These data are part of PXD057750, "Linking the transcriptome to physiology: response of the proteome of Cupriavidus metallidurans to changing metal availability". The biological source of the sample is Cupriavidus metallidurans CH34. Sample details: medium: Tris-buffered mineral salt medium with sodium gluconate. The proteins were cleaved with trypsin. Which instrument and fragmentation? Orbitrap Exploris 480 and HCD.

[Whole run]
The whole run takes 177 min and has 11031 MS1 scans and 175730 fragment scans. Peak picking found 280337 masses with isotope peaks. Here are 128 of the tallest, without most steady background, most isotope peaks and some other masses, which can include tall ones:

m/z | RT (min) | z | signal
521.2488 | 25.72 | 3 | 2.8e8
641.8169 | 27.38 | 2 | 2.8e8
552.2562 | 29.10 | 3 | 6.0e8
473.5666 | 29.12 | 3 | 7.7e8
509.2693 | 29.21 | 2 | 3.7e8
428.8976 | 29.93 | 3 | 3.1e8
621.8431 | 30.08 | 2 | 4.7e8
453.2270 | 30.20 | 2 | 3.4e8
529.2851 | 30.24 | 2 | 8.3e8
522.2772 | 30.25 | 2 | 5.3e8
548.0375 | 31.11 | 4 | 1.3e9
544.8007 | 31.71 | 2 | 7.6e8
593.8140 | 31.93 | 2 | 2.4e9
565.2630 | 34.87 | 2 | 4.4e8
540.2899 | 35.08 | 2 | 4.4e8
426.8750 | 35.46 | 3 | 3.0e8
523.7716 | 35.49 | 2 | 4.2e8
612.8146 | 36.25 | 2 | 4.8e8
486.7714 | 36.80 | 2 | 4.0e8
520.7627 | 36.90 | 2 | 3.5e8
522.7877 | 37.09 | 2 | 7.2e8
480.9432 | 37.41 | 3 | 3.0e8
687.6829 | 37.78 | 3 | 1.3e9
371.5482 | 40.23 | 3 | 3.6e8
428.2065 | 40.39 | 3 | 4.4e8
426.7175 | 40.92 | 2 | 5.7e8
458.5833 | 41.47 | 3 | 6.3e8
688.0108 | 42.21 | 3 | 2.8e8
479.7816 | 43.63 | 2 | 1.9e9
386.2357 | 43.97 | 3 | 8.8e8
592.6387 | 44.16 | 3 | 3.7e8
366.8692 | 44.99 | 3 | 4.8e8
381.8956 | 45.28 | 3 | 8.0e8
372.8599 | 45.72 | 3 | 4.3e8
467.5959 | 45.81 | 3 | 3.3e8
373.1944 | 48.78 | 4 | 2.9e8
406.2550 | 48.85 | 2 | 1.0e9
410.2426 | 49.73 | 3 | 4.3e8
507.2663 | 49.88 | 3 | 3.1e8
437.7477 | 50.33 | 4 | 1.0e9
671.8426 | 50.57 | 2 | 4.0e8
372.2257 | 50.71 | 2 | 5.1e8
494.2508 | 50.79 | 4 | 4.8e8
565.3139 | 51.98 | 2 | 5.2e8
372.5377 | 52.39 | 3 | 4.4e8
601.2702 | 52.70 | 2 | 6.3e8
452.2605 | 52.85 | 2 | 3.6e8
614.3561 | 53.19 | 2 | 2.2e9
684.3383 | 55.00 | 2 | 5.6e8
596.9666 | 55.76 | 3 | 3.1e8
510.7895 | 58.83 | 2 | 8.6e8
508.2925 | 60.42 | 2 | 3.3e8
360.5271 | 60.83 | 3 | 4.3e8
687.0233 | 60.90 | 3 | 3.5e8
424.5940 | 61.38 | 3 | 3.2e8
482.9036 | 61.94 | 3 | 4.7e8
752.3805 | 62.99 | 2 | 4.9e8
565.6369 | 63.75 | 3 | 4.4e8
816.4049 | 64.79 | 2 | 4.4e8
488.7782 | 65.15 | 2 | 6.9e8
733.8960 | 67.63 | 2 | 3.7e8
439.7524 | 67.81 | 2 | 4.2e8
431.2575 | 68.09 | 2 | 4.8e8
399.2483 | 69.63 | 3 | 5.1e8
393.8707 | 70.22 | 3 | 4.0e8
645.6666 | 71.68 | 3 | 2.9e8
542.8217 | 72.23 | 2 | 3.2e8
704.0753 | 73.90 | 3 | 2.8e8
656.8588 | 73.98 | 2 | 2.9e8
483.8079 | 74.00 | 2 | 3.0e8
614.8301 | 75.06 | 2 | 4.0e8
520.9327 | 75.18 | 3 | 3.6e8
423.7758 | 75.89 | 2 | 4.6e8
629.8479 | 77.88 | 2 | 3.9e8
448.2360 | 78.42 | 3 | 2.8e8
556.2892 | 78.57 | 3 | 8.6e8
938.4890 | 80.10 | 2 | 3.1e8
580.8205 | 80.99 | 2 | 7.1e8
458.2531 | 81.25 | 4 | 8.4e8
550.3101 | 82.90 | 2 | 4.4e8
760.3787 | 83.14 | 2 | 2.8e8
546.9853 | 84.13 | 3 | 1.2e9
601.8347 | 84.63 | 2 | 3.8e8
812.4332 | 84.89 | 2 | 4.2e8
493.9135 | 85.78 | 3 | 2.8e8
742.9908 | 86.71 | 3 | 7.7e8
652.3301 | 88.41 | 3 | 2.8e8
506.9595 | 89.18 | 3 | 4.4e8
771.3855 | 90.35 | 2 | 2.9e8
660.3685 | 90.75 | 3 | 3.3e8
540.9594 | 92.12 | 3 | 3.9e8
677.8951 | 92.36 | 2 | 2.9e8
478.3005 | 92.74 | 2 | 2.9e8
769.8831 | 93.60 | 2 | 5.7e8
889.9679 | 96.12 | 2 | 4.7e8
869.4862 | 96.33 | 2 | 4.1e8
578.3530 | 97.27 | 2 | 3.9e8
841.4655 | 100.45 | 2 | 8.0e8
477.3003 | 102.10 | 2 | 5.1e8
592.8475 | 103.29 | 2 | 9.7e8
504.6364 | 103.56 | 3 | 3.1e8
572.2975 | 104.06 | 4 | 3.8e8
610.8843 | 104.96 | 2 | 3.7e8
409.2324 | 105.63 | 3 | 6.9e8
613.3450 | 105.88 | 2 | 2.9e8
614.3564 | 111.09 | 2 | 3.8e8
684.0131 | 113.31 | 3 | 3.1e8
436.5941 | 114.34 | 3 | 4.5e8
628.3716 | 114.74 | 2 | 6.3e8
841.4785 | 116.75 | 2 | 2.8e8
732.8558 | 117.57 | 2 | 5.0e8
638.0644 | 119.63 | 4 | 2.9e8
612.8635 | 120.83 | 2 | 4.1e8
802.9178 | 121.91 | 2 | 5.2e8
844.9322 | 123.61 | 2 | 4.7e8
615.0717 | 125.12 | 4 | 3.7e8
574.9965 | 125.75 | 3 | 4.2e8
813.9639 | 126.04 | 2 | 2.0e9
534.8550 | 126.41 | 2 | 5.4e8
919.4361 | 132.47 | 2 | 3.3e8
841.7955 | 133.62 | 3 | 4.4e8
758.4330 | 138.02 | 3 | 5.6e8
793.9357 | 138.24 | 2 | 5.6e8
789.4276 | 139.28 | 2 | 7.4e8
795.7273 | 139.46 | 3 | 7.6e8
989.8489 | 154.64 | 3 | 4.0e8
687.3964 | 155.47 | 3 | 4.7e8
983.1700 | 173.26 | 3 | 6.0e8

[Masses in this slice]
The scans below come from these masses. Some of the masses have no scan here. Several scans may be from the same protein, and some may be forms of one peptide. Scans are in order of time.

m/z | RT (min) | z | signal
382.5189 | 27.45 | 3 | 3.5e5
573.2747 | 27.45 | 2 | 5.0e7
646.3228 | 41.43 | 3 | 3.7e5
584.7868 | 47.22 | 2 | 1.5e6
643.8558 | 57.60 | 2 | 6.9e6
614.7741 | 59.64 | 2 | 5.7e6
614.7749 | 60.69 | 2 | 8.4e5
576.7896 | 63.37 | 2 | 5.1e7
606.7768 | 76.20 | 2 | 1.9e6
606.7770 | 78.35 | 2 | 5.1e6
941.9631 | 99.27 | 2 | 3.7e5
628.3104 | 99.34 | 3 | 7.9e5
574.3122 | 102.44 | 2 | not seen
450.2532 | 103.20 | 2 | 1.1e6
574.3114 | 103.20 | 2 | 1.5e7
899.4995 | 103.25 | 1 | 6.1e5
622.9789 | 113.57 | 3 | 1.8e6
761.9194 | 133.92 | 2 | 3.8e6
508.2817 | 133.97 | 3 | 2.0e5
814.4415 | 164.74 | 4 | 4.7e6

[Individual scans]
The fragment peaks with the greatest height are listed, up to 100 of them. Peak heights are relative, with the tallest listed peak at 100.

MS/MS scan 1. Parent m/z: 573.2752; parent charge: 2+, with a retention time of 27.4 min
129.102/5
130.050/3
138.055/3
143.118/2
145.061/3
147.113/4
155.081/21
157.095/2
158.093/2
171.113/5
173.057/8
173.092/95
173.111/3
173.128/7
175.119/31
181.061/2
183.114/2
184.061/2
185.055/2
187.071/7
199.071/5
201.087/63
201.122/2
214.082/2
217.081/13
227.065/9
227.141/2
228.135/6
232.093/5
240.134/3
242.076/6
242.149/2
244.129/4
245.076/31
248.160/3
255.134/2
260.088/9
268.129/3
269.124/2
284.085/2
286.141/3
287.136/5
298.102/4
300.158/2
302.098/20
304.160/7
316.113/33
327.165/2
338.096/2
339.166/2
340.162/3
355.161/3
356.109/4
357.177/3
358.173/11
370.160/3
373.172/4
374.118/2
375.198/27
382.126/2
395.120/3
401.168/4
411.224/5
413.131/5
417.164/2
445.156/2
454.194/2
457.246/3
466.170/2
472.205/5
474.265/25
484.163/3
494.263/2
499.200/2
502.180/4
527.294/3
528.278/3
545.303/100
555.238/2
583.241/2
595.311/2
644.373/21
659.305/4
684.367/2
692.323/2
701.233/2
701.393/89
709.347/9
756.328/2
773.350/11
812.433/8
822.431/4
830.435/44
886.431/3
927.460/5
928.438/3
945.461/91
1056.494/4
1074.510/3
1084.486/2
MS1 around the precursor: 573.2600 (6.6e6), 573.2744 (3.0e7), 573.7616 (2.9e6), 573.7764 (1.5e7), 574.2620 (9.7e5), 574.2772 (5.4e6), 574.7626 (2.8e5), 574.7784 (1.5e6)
Sequence: AEDEGVAVAER [99%]
From: Dihydrolipoyl dehydrogenase (odhL, Q1LLP9)
Peak assignments: 129.102 -> internal GV-CO; 143.118 -> internal VA-CO; 157.095 -> internal GV; 158.093 -> y1-NH3; 171.113 -> internal VA; 173.092 -> a2; 175.119 -> y1; 187.071 -> internal EG; 201.087 -> b2; 217.081 -> internal ED-CO; 227.065 -> internal ED-H2O; 228.135 -> internal GVA; 242.149 -> internal AVA; 245.076 -> internal ED; 268.129 -> internal EGV-H2O; 284.085 -> internal DEG-H2O; 286.141 -> internal EGV; 287.136 -> y2-NH3; 298.102 -> b3-H2O; 302.098 -> internal DEG; 304.160 -> y2; 316.113 -> b3; 356.109 -> internal EDE-H2O; 357.177 -> internal EGVA; 358.173 -> y3-NH3; 374.118 -> internal EDE; 375.198 -> y3; 401.168 -> internal DEGV; 445.156 -> b4; 474.265 -> y4; 484.163 -> b5-H2O; 502.180 -> b5; 527.294 -> y5-H2O; 528.278 -> y5-NH3; 545.303 -> y5; 583.241 -> b6-H2O; 644.373 -> y6; 684.367 -> y7-NH3; 701.393 -> y7; 830.435 -> y8; 927.460 -> y9-H2O; 928.438 -> y9-NH3; 945.461 -> y9; 1056.494 -> y10-H2O; 1074.510 -> y10
Likely also present: DGSINTM[Oxidation]YTK (2+, m/z 573.26): 147.113 -> y1; 173.057 -> b2; 248.160 -> y2; 260.088 -> b3; 373.172 -> b4; 411.224 -> y3; 659.305 -> y5; 773.350 -> y6; 886.431 -> y7

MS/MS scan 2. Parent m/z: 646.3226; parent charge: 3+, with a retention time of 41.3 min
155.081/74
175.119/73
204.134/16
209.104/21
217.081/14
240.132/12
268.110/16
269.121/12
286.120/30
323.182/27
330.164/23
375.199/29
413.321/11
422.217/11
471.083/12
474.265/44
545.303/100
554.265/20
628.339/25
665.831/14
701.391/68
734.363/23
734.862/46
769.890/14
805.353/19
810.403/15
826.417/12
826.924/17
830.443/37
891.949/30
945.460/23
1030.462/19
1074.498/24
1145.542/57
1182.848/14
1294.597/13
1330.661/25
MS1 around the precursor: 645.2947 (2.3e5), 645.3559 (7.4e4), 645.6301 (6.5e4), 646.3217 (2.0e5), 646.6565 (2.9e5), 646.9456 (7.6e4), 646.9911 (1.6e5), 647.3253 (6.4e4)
Relative to scan 1, this peptide measures about 791.41 Da heavier. The peaks in common include scan 1's y1, y3, y4, y5, y7, y8, y9 and y10.
Sequence: GPMLAHK[Carbamidomethyl]AEDEGVAVAER [90%]
From: Dihydrolipoyl dehydrogenase (odhL, Q1LLP9)
Peak assignments: 155.081 -> b2; 175.119 -> y1; 209.104 -> internal AH; 268.110 -> b3-H2O; 286.120 -> b3; 323.182 -> internal HK[Carbamidomethyl]; 375.199 -> y3; 474.265 -> y4; 545.303 -> y5; 554.265 -> b10++; 665.831 -> y12++; 701.391 -> y7; 734.363 -> y13++; 769.890 -> y14++; 826.417 -> y15++; 826.924 -> y15++ iso1; 830.443 -> y8; 891.949 -> y16++; 945.460 -> y9; 1074.498 -> y10; 1145.542 -> y11; 1330.661 -> y12

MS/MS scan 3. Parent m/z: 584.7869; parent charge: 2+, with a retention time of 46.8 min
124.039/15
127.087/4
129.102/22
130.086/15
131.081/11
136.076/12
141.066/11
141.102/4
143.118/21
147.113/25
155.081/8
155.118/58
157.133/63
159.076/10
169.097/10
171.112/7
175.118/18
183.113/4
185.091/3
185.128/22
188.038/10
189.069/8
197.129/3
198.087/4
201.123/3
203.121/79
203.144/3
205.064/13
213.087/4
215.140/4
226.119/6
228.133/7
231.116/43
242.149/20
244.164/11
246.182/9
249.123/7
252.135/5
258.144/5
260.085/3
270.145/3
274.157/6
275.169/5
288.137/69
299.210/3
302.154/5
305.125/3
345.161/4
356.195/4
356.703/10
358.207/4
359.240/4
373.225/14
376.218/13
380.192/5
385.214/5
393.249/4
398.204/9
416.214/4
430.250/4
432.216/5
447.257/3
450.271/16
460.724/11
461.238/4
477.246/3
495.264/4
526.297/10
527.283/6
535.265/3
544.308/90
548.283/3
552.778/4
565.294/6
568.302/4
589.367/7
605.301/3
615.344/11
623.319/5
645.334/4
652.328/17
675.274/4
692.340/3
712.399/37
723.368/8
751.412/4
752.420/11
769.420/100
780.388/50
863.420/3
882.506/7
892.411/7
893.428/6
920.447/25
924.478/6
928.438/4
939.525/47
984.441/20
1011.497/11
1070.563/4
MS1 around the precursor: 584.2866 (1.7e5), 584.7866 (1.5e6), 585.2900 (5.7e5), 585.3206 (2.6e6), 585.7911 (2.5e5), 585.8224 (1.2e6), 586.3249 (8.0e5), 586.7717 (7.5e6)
Sequence: ALGM[Oxidation]GASDGFVK [99%]
From: Dihydrolipoyl dehydrogenase (odhL, Q1LLP9)
Peak assignments: 129.102 -> y1-H2O; 130.086 -> y1-NH3; 147.113 -> y1; 157.133 -> a2; 185.128 -> b2; 242.149 -> b3; 246.182 -> y2; 376.218 -> y3-NH3; 393.249 -> y3; 450.271 -> y4; 565.294 -> y5; 652.328 -> y6; 723.368 -> y7; 780.388 -> y8; 863.420 -> y9-CH4SO; 920.447 -> y10-CH4SO; 984.441 -> y10
Likely also present: VMGIGPAPATQK (2+, m/z 585.32): 231.116 -> b2; 275.169 -> y2; 288.137 -> b3; 447.257 -> y4; 544.308 -> y5; 615.344 -> y6; 712.399 -> y7; 769.420 -> y8; 882.506 -> y9; 939.525 -> y10; 1070.563 -> y11

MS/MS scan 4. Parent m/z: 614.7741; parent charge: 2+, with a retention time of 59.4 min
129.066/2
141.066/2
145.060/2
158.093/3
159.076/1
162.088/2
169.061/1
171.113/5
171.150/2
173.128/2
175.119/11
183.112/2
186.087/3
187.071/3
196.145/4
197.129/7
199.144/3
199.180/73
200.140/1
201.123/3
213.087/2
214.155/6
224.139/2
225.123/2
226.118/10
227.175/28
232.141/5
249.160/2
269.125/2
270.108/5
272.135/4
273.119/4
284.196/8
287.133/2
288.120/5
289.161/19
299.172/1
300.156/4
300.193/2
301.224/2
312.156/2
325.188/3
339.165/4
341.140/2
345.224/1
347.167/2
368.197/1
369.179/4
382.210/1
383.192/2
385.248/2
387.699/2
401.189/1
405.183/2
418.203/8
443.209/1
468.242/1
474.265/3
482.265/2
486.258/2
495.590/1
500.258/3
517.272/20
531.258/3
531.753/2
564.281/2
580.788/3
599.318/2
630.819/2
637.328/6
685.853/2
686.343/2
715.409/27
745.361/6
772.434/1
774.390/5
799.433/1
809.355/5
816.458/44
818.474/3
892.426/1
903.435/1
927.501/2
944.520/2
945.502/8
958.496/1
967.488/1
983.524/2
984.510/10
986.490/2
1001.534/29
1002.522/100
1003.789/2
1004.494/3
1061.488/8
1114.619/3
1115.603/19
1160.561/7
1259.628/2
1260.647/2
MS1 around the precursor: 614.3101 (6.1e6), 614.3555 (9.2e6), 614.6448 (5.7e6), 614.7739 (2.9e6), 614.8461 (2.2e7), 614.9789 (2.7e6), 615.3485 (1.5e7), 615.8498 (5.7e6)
Sequence: SGQFPFM[Oxidation]AN[Deamidated]GR [65%]
From: Dihydrolipoyl dehydrogenase (odhL, Q1LLP9), if the peptide is right
Peak assignments: 145.060 -> b2; 158.093 -> y1-NH3; 175.119 -> y1; 232.141 -> y2; 273.119 -> b3; 347.167 -> y3; 405.183 -> y7++; 418.203 -> y4; 745.361 -> y7-CH4SO; 809.355 -> y7; 892.426 -> y8-CH4SO

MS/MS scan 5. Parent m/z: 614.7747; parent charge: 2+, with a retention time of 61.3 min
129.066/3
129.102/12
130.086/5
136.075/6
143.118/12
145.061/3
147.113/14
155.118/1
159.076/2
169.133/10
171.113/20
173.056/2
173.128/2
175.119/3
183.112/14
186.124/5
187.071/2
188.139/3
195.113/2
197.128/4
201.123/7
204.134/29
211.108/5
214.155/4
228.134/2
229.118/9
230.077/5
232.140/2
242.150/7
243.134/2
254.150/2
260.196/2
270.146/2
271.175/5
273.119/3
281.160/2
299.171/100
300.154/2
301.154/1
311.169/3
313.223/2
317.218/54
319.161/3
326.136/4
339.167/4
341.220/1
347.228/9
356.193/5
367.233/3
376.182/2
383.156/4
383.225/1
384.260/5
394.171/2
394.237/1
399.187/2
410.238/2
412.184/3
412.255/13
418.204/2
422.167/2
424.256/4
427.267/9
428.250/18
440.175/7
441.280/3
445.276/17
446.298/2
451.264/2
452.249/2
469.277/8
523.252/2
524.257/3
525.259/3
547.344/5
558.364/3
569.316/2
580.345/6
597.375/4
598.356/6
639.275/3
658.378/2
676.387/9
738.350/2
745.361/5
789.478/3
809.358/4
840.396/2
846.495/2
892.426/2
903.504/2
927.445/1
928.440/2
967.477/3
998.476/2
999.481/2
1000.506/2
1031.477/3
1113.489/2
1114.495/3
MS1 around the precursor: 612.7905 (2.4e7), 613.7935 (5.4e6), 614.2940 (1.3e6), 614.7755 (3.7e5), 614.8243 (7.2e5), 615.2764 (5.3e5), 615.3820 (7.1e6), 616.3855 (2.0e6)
Sequence: not identified

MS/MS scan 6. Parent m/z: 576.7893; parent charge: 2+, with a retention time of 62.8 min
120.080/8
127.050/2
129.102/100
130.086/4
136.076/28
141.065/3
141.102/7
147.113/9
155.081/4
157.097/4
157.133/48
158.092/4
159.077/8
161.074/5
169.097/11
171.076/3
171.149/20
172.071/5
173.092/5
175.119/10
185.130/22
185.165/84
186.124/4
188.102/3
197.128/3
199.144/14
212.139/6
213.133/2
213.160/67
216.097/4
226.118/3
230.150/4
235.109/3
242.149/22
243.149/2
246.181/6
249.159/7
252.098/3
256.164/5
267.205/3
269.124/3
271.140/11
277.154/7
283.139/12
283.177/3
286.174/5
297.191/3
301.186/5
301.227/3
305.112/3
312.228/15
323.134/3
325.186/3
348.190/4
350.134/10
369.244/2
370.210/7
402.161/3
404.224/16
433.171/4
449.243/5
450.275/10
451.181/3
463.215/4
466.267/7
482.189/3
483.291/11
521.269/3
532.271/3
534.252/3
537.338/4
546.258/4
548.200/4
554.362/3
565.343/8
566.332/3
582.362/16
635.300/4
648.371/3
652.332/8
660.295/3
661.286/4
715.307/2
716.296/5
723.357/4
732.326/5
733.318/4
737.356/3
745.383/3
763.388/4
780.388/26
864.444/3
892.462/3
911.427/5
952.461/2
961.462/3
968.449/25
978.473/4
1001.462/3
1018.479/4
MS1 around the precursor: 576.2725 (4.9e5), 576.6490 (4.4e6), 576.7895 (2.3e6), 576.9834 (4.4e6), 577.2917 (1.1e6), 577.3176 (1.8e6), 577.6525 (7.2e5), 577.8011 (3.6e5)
Compared with scan 3, this peptide measures about 16.00 Da lighter. Recurring here: scan 3's b2, b3, y1, y2, y4, y6 and y8. Shifted by that mass: scan 3's y10 to 968.449.
Sequence: ALGMGASDGFVK [99%]
From: Dihydrolipoyl dehydrogenase (odhL, Q1LLP9)
Peak assignments: 120.080 -> imm F; 129.102 -> y1-H2O; 130.086 -> y1-NH3; 147.113 -> y1; 157.133 -> a2; 185.130 -> b2; 216.097 -> internal GAS; 242.149 -> b3; 246.181 -> y2; 450.275 -> y4; 635.300 -> y6-NH3; 652.332 -> y6; 780.388 -> y8; 911.427 -> y9; 968.449 -> y10

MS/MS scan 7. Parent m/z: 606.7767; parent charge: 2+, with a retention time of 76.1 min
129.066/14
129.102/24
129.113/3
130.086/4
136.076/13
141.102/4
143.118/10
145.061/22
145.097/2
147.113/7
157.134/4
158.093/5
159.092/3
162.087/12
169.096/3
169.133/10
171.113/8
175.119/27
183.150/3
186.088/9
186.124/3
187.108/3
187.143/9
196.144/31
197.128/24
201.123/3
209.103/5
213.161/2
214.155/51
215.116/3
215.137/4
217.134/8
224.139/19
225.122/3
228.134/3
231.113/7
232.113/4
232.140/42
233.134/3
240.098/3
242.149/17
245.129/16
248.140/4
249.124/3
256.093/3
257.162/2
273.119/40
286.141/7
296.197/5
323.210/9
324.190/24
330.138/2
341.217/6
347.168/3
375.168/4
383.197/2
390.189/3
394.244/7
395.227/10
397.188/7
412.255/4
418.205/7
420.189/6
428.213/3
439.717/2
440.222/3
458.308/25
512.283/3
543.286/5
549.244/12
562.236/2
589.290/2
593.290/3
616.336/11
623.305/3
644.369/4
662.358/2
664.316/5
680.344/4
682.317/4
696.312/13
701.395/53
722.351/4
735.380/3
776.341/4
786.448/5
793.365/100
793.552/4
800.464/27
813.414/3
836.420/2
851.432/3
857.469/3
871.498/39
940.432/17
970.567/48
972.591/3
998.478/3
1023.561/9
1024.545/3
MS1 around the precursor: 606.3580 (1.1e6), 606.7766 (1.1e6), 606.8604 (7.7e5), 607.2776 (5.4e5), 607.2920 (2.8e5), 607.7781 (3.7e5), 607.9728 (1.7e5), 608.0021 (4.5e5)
Sequence: SGQFPFMAN[Deamidated]GR [99%]
From: Dihydrolipoyl dehydrogenase (odhL, Q1LLP9)
Peak assignments: 129.113 -> imm R; 145.061 -> b2; 158.093 -> y1-NH3; 175.119 -> y1; 215.116 -> y2-NH3; 232.140 -> y2; 256.093 -> b3-NH3; 273.119 -> b3; 330.138 -> y3-NH3; 347.168 -> y3; 397.188 -> y7++; 418.205 -> y4; 420.189 -> b4; 549.244 -> y5; 562.236 -> internal PFMAN[Deamidated]; 696.312 -> y6; 776.341 -> y7-NH3; 793.365 -> y7; 940.432 -> y8

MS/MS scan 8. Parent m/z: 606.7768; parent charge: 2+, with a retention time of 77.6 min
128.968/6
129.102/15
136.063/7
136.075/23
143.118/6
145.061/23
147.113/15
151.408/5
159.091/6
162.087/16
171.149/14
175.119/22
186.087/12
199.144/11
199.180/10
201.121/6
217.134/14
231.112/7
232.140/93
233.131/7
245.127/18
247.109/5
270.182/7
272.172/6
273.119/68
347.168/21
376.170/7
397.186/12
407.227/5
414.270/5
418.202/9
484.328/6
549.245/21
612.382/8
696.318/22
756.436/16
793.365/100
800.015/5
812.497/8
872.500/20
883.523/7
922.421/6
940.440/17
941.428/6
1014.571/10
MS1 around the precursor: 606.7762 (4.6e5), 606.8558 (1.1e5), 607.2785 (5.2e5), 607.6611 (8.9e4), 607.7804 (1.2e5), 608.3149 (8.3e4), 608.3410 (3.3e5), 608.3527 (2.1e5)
The same precursor as scan 7, but 2 min later. Recurring here: that scan's y2, y3, y4, y5, y6, y7, y7++ and y8.
Sequence: SGQFPFMAN[Deamidated]GR [99%]
From: Dihydrolipoyl dehydrogenase (odhL, Q1LLP9)
Peak assignments: 145.061 -> b2; 175.119 -> y1; 186.087 -> internal GQ; 232.140 -> y2; 245.127 -> a3; 273.119 -> b3; 347.168 -> y3; 376.170 -> internal PFM; 397.186 -> y7++; 418.202 -> y4; 549.245 -> y5; 696.318 -> y6; 793.365 -> y7; 940.440 -> y8

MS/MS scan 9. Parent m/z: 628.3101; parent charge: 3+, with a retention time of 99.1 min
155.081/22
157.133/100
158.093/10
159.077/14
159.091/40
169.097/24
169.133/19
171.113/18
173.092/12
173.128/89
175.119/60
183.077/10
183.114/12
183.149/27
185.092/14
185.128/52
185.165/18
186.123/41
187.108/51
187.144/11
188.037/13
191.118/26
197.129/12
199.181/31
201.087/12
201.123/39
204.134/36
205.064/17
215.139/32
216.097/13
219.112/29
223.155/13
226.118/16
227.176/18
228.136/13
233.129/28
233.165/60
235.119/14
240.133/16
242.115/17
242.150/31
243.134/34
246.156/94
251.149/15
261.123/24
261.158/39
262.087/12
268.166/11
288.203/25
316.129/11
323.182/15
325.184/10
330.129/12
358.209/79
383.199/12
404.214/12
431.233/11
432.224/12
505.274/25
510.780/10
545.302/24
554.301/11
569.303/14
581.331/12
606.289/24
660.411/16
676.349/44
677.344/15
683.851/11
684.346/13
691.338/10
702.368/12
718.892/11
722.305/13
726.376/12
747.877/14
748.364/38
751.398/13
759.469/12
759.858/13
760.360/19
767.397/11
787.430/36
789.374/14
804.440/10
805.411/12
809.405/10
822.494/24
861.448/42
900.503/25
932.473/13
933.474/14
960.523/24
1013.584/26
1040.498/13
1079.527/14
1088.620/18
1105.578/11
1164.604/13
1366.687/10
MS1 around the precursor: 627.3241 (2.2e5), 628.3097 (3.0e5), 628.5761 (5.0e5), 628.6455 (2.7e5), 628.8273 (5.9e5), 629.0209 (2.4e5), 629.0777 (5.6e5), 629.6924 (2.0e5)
Against scan 3, this peptide measures about 714.35 Da heavier. Shared peaks include that scan's b2 and b3. Moved by the same mass: that scan's y1 to 861.448 (y7 here), y2 to 960.523 (y8 here), y4 to 1164.604 (y10 here), y6 to 1366.687 (y12 here).
Sequence: ALGM[Oxidation]GASDGFVK[Carbamidomethyl]MLADAR [90%]
From: Dihydrolipoyl dehydrogenase (odhL, Q1LLP9)
Peak assignments: 157.133 -> a2; 158.093 -> y1-NH3; 175.119 -> y1; 185.128 -> b2; 216.097 -> internal GAS; 242.150 -> b3; 246.156 -> y2; 262.087 -> internal GM[Oxidation]G; 431.233 -> y7++; 432.224 -> y4; 545.302 -> y5; 554.301 -> y9++; 676.349 -> y6; 683.851 -> y12++; 747.877 -> y14++; 861.448 -> y7; 960.523 -> y8; 1164.604 -> y10; 1366.687 -> y12

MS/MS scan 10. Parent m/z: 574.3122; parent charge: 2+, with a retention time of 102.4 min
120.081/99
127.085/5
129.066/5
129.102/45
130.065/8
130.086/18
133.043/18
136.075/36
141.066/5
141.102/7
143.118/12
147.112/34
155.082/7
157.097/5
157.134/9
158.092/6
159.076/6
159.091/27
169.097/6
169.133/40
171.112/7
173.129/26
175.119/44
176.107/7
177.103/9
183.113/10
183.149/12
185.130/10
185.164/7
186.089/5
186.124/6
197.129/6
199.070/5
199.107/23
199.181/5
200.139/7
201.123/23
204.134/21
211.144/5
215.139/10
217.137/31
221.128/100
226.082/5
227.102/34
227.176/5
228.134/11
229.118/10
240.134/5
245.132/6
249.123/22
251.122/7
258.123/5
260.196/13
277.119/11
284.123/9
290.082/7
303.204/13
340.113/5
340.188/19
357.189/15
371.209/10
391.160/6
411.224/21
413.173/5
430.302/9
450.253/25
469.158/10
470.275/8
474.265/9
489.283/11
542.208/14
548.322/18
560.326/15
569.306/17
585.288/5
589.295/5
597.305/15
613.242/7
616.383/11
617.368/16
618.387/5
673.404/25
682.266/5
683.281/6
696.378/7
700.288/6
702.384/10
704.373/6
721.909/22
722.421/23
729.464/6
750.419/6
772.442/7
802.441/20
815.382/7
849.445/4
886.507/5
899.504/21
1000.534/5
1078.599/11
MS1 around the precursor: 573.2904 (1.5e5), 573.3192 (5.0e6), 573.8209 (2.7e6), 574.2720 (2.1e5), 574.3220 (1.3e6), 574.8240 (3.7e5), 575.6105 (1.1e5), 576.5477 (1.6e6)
Sequence: TFPEIAWVGK [99%]
From: Dihydrolipoyl dehydrogenase (odhL, Q1LLP9)
Peak assignments: 120.081 -> imm F; 129.102 -> y1-H2O; 130.086 -> y1-NH3; 147.112 -> y1; 159.091 -> imm W; 186.124 -> y2-H2O; 204.134 -> y2; 221.128 -> a2; 249.123 -> b2; 303.204 -> y3; 340.188 -> internal PEI; 357.189 -> internal AWV; 371.209 -> internal IAW; 411.224 -> internal PEIA; 450.253 -> y8++; 470.275 -> internal IAWV; 489.283 -> y4; 560.326 -> y5; 597.305 -> internal PEIAW; 673.404 -> y6; 802.441 -> y7; 899.504 -> y8

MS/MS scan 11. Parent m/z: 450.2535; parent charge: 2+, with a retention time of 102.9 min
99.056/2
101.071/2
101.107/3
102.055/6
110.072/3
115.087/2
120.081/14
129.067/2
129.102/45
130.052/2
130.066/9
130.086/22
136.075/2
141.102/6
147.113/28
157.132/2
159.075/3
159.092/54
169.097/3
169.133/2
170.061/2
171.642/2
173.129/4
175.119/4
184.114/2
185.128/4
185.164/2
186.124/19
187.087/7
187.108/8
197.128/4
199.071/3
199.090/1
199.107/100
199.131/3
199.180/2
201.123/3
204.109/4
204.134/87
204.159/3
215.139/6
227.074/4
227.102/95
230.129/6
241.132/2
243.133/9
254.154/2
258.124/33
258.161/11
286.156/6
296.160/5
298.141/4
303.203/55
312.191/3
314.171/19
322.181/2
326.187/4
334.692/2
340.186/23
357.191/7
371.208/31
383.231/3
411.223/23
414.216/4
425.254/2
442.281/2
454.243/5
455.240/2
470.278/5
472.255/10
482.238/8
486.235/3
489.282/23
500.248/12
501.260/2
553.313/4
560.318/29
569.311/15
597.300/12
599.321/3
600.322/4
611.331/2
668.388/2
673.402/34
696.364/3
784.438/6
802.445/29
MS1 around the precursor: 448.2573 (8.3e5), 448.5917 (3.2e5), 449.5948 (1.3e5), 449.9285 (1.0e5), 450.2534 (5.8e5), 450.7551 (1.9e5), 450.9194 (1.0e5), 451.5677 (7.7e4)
Compared with scan 10, this peptide measures about 248.12 Da lighter. Shared peaks include that scan's y1, y2, y3, y4, y5, y6 and y7.
Sequence: PEIAWVGK [99%]
From: Dihydrolipoyl dehydrogenase (odhL, Q1LLP9)
Peak assignments: 101.107 -> imm K; 102.055 -> imm E; 129.102 -> y1-H2O; 130.086 -> y1-NH3; 147.113 -> y1; 157.132 -> internal IA-CO; 159.092 -> imm W; 185.128 -> internal IA; 186.124 -> y2-H2O; 187.108 -> y2-NH3; 199.107 -> a2; 204.134 -> y2; 215.139 -> internal EI-CO; 227.102 -> b2; 230.129 -> internal AW-CO; 243.133 -> internal EI; 258.124 -> internal AW; 258.161 -> internal WV-CO; 286.156 -> internal WV; 296.160 -> internal EIA-H2O; 303.203 -> y3; 312.191 -> a3; 314.171 -> internal EIA; 340.186 -> b3; 357.191 -> internal AWV; 371.208 -> internal IAW; 383.231 -> a4; 411.223 -> b4; 414.216 -> internal AWVG; 470.278 -> internal IAWV; 472.255 -> y4-NH3; 489.282 -> y4; 500.248 -> internal EIAW; 560.318 -> y5; 569.311 -> a5; 597.300 -> b5; 673.402 -> y6; 696.364 -> b6; 784.438 -> y7-H2O; 802.445 -> y7

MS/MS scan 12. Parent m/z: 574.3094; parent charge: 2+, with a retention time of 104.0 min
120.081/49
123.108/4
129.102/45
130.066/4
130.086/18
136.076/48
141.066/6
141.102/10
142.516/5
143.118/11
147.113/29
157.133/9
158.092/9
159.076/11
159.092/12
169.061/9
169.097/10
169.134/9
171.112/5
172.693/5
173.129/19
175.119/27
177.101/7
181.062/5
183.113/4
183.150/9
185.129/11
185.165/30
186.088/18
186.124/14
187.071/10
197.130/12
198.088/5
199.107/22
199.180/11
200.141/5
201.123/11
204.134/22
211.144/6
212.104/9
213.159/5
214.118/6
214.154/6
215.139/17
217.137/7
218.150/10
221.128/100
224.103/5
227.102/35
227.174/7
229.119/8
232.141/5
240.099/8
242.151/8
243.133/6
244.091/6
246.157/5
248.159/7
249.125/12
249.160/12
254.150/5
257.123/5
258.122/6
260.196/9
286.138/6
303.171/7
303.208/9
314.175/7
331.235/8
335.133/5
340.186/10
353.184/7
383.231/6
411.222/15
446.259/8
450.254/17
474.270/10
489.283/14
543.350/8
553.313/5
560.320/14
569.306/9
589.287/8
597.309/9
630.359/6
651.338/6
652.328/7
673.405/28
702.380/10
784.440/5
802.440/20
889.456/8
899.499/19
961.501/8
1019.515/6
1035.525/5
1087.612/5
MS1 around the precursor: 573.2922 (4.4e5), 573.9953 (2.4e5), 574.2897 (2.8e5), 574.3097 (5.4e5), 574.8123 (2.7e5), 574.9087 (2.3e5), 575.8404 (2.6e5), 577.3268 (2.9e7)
The same precursor as scan 10, but 2 min later. Recurring here: scan 10's y1, y2, y4, y5, y6, y7, y8 and y8++.
Sequence: TFPEIAWVGK [99%]
From: Dihydrolipoyl dehydrogenase (odhL, Q1LLP9)
Peak assignments: 120.081 -> imm F; 129.102 -> y1-H2O; 130.086 -> y1-NH3; 147.113 -> y1; 159.092 -> imm W; 186.124 -> y2-H2O; 204.134 -> y2; 221.128 -> a2; 249.125 -> b2; 340.186 -> internal PEI; 411.222 -> internal PEIA; 450.254 -> y8++; 489.283 -> y4; 560.320 -> y5; 673.405 -> y6; 784.440 -> y7-H2O; 802.440 -> y7; 899.499 -> y8

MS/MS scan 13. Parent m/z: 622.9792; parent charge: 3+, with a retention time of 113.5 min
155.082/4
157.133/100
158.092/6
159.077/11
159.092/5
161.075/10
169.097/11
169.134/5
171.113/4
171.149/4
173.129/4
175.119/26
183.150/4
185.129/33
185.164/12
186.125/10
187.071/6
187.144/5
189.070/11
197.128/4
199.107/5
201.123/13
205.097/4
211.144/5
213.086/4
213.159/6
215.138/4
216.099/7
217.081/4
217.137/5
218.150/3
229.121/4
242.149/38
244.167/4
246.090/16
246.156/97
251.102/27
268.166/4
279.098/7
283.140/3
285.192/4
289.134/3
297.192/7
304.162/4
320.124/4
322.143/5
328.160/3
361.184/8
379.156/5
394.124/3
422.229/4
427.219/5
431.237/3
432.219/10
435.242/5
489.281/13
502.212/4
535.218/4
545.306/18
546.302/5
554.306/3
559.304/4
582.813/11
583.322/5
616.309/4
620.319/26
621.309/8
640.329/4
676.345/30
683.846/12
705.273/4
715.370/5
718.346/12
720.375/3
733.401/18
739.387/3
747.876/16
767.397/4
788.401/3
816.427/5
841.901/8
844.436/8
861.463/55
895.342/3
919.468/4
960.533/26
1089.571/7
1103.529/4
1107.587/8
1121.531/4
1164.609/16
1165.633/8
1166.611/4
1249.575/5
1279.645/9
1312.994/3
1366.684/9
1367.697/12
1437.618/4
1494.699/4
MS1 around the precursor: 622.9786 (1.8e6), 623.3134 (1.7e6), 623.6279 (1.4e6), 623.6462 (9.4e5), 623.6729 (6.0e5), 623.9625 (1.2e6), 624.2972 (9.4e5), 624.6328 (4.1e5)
Against scan 9, the neutral mass is about 15.99 Da lighter. Shared peaks include that scan's y7, y7++, y8, y9++, y10, y12, y12++ and y14++.
Sequence: ALGMGASDGFVK[Carbamidomethyl]MLADAR [90%]
From: Dihydrolipoyl dehydrogenase (odhL, Q1LLP9)
Peak assignments: 157.133 -> a2; 158.092 -> y1-NH3; 159.077 -> internal AS; 161.075 -> internal GM-CO; 171.113 -> internal LG; 175.119 -> y1; 185.129 -> b2; 187.071 -> internal AD; 189.070 -> internal GM; 205.097 -> internal GF; 216.099 -> internal GAS; 242.149 -> b3; 246.090 -> internal GMG; 246.156 -> y2; 285.192 -> internal VK[Carbamidomethyl]; 320.124 -> internal DGF; 361.184 -> y3; 422.229 -> y7-H2O++; 431.237 -> y7++; 432.219 -> y4; 489.281 -> internal GFVK[Carbamidomethyl]; 545.306 -> y5; 554.306 -> y9++; 582.813 -> y10++; 640.329 -> y11++; 676.345 -> y6; 683.846 -> y12++; 718.346 -> b14++; 747.876 -> y14++; 841.901 -> y16++; 844.436 -> y7-NH3; 861.463 -> y7; 960.533 -> y8; 1089.571 -> y9-H2O; 1107.587 -> y9; 1164.609 -> y10; 1279.645 -> y11; 1366.684 -> y12; 1367.697 -> y12 iso1

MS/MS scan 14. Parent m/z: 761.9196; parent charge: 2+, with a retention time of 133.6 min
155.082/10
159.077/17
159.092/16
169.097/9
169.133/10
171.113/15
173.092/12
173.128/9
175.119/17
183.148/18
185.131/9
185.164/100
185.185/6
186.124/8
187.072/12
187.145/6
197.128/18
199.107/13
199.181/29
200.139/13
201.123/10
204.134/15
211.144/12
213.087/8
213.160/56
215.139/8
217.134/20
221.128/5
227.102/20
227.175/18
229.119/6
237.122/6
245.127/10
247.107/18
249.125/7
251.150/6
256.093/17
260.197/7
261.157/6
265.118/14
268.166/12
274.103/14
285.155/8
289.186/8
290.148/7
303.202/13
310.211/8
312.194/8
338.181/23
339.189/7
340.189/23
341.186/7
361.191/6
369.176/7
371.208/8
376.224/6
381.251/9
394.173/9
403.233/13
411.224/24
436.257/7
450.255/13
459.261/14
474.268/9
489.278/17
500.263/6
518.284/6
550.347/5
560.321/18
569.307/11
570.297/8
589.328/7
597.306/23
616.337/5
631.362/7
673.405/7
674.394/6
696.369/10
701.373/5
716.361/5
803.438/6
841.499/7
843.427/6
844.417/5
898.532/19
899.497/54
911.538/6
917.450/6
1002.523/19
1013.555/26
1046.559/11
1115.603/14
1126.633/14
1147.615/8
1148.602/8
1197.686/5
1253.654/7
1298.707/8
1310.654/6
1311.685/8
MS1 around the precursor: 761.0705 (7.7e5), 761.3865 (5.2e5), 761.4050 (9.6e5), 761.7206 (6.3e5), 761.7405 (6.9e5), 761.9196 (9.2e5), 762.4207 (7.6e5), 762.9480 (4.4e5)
Compared with scan 10, this peptide measures about 375.21 Da heavier. Shared peaks include scan 10's y2, y3, y4, y5, y6, y8 and y8++.
Sequence: VIYTFPEIAWVGK [99%]
From: Dihydrolipoyl dehydrogenase (odhL, Q1LLP9)
Peak assignments: 159.092 -> imm W; 185.164 -> a2; 186.124 -> y2-H2O; 204.134 -> y2; 213.160 -> b2; 303.202 -> y3; 340.189 -> internal PEI; 371.208 -> internal IAW; 376.224 -> b3; 411.224 -> internal PEIA; 450.255 -> y8++; 459.261 -> b4-H2O; 489.278 -> y4; 560.321 -> y5; 597.306 -> internal PEIAW; 673.405 -> y6; 696.369 -> internal PEIAWV; 899.497 -> y8; 1046.559 -> y9; 1147.615 -> y10

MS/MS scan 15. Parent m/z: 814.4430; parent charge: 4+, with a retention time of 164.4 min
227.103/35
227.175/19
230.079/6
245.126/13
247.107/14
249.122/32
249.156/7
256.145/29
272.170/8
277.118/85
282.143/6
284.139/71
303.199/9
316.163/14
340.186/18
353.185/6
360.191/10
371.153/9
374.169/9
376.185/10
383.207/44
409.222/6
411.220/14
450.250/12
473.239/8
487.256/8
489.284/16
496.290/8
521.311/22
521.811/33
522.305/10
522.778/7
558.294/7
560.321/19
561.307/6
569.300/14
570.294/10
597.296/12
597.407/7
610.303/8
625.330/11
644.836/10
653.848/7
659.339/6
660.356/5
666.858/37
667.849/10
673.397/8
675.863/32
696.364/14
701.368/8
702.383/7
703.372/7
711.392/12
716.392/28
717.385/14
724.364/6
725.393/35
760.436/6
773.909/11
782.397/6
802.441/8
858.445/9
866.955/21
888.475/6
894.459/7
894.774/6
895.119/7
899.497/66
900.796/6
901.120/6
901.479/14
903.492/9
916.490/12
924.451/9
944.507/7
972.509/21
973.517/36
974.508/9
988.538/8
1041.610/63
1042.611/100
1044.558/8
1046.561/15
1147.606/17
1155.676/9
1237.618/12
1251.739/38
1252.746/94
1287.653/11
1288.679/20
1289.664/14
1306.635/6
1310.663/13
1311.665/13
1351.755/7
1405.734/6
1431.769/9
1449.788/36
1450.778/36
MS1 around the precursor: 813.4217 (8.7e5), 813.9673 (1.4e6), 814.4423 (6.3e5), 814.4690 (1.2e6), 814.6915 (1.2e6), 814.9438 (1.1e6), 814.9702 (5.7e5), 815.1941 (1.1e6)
Against scan 14, the neutral mass is about 1731.92 Da heavier. Recurring here: scan 14's y3, y4, y5, y6, y8, y8++, y9 and y10.
Sequence: IVGQKPHIDFNTVPWVIYTFPEIAWVGK [99%]
From: Dihydrolipoyl dehydrogenase (odhL, Q1LLP9)
Peak assignments: 303.199 -> y3; 340.186 -> internal PEI; 374.169 -> internal FPE; 383.207 -> internal VPW; 411.220 -> internal PEIA; 450.250 -> y8++; 487.256 -> internal FPEI; 489.284 -> y4; 496.290 -> internal PWVI; 560.321 -> y5; 597.296 -> internal PEIAW; 625.330 -> b11++; 666.858 -> b12-H2O++; 673.397 -> y6; 675.863 -> b12++; 696.364 -> internal PEIAWV; 703.372 -> b18+++; 716.392 -> b13-H2O++; 725.393 -> b13++; 760.436 -> b7; 773.909 -> b14++; 802.441 -> y7; 858.445 -> b15-NH3++; 866.955 -> b15++; 894.459 -> y15-H2O++; 899.497 -> y8; 903.492 -> y15++; 916.490 -> b16++; 944.507 -> y16-NH3++; 988.538 -> b9; 1046.561 -> y9; 1147.606 -> y10; 1310.663 -> y11; 1311.665 -> y11 iso1; 1405.734 -> y12-H2O; 1431.769 -> b13-H2O; 1449.788 -> b13
Likely also present: FEVPIPEFALVLPR (2+, m/z 813.97): 272.170 -> y2; 277.118 -> b2; 376.185 -> b3; 473.239 -> b4; 597.407 -> y5; 1251.739 -> y11

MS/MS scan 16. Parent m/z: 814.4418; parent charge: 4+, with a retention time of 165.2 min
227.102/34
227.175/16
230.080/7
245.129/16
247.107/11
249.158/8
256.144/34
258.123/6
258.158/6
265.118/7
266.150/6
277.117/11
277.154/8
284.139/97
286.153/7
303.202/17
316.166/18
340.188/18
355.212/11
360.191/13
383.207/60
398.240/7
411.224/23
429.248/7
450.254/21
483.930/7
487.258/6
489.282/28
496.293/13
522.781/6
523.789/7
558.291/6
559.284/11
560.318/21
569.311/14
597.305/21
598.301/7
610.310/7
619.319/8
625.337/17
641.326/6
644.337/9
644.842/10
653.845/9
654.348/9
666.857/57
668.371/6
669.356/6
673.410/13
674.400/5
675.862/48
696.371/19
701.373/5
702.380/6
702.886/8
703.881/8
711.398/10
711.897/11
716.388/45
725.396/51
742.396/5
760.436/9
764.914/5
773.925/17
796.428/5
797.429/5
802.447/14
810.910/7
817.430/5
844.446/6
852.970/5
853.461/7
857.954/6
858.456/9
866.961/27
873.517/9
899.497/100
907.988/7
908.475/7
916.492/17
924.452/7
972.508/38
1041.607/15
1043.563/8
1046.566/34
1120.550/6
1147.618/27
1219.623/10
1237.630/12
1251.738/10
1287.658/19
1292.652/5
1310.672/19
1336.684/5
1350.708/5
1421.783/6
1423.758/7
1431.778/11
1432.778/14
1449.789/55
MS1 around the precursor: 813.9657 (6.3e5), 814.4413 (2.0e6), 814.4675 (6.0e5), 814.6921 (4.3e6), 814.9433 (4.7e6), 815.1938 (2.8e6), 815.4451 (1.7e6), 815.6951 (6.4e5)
The same precursor as scan 15. Shared peaks include that scan's y5, y6, y7, y8, y8++, y9, y10 and y11.
Sequence: IVGQKPHIDFNTVPWVIYTFPEIAWVGK [99%]
From: Dihydrolipoyl dehydrogenase (odhL, Q1LLP9)
Peak assignments: 227.102 -> internal PE; 245.129 -> internal FP; 247.107 -> internal YT-H2O; 249.158 -> internal IY-CO; 256.144 -> internal PW-CO; 258.123 -> internal AW; 258.158 -> internal WV-CO; 265.118 -> internal YT; 277.154 -> internal IY; 284.139 -> internal PW; 286.153 -> internal WV; 303.202 -> y3; 340.188 -> internal PEI; 383.207 -> internal VPW; 398.240 -> b4; 411.224 -> internal PEIA; 450.254 -> y8++; 483.930 -> b13+++; 487.258 -> internal FPEI; 489.282 -> y4; 496.293 -> internal PWVI; 523.789 -> y9++; 560.318 -> y5; 597.305 -> internal PEIAW; 625.337 -> b11++; 666.857 -> b12-H2O++; 673.410 -> y6; 675.862 -> b12++; 696.371 -> internal PEIAWV; 703.881 -> y12-NH3++; 716.388 -> b13-H2O++; 725.396 -> b13++; 760.436 -> b7; 764.914 -> b14-H2O++; 773.925 -> b14++; 802.447 -> y7; 857.954 -> b15-H2O++; 858.456 -> b15-NH3++; 866.961 -> b15++; 873.517 -> b8; 899.497 -> y8; 907.988 -> b16-NH3++; 916.492 -> b16++; 1046.566 -> y9; 1147.618 -> y10; 1292.652 -> y11-H2O; 1310.672 -> y11; 1350.708 -> b12; 1421.783 -> a13; 1423.758 -> y12; 1431.778 -> b13-H2O; 1432.778 -> b13-NH3; 1449.789 -> b13

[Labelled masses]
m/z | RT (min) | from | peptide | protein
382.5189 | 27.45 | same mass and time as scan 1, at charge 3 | AEDEGVAVAER | odhL
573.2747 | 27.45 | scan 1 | AEDEGVAVAER | odhL
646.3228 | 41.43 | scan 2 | GPMLAHK[Carbamidomethyl]AEDEGVAVAER | odhL
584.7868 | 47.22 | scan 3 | ALGM[Oxidation]GASDGFVK | odhL
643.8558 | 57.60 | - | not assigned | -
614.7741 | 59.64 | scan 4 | SGQFPFM[Oxidation]AN[Deamidated]GR (uncertain) | odhL, if the peptide is right
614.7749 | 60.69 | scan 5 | not assigned | -
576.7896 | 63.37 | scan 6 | ALGMGASDGFVK | odhL
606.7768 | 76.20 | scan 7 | SGQFPFMAN[Deamidated]GR | odhL
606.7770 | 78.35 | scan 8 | SGQFPFMAN[Deamidated]GR | odhL
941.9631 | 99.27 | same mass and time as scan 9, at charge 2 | ALGM[Oxidation]GASDGFVK[Carbamidomethyl]MLADAR | odhL
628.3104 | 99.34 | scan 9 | ALGM[Oxidation]GASDGFVK[Carbamidomethyl]MLADAR | odhL
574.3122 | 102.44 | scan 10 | TFPEIAWVGK | odhL
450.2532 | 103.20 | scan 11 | PEIAWVGK | odhL
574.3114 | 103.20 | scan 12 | TFPEIAWVGK | odhL
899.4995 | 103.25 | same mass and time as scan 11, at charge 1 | PEIAWVGK | odhL
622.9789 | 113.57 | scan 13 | ALGMGASDGFVK[Carbamidomethyl]MLADAR | odhL
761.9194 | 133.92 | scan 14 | VIYTFPEIAWVGK | odhL
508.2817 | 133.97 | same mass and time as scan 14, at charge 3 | VIYTFPEIAWVGK | odhL
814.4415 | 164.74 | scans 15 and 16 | IVGQKPHIDFNTVPWVIYTFPEIAWVGK | odhL

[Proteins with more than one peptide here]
- Scans 1, 2, 3, 6, 7, 8, 9, 10, 11, 12, 13, 14, 15 and 16: 9 peptides of Dihydrolipoyl dehydrogenase (odhL, Q1LLP9). These scans cover residues 325-370 and 384-412 of its 474 residues. Scan 4 may belong here too.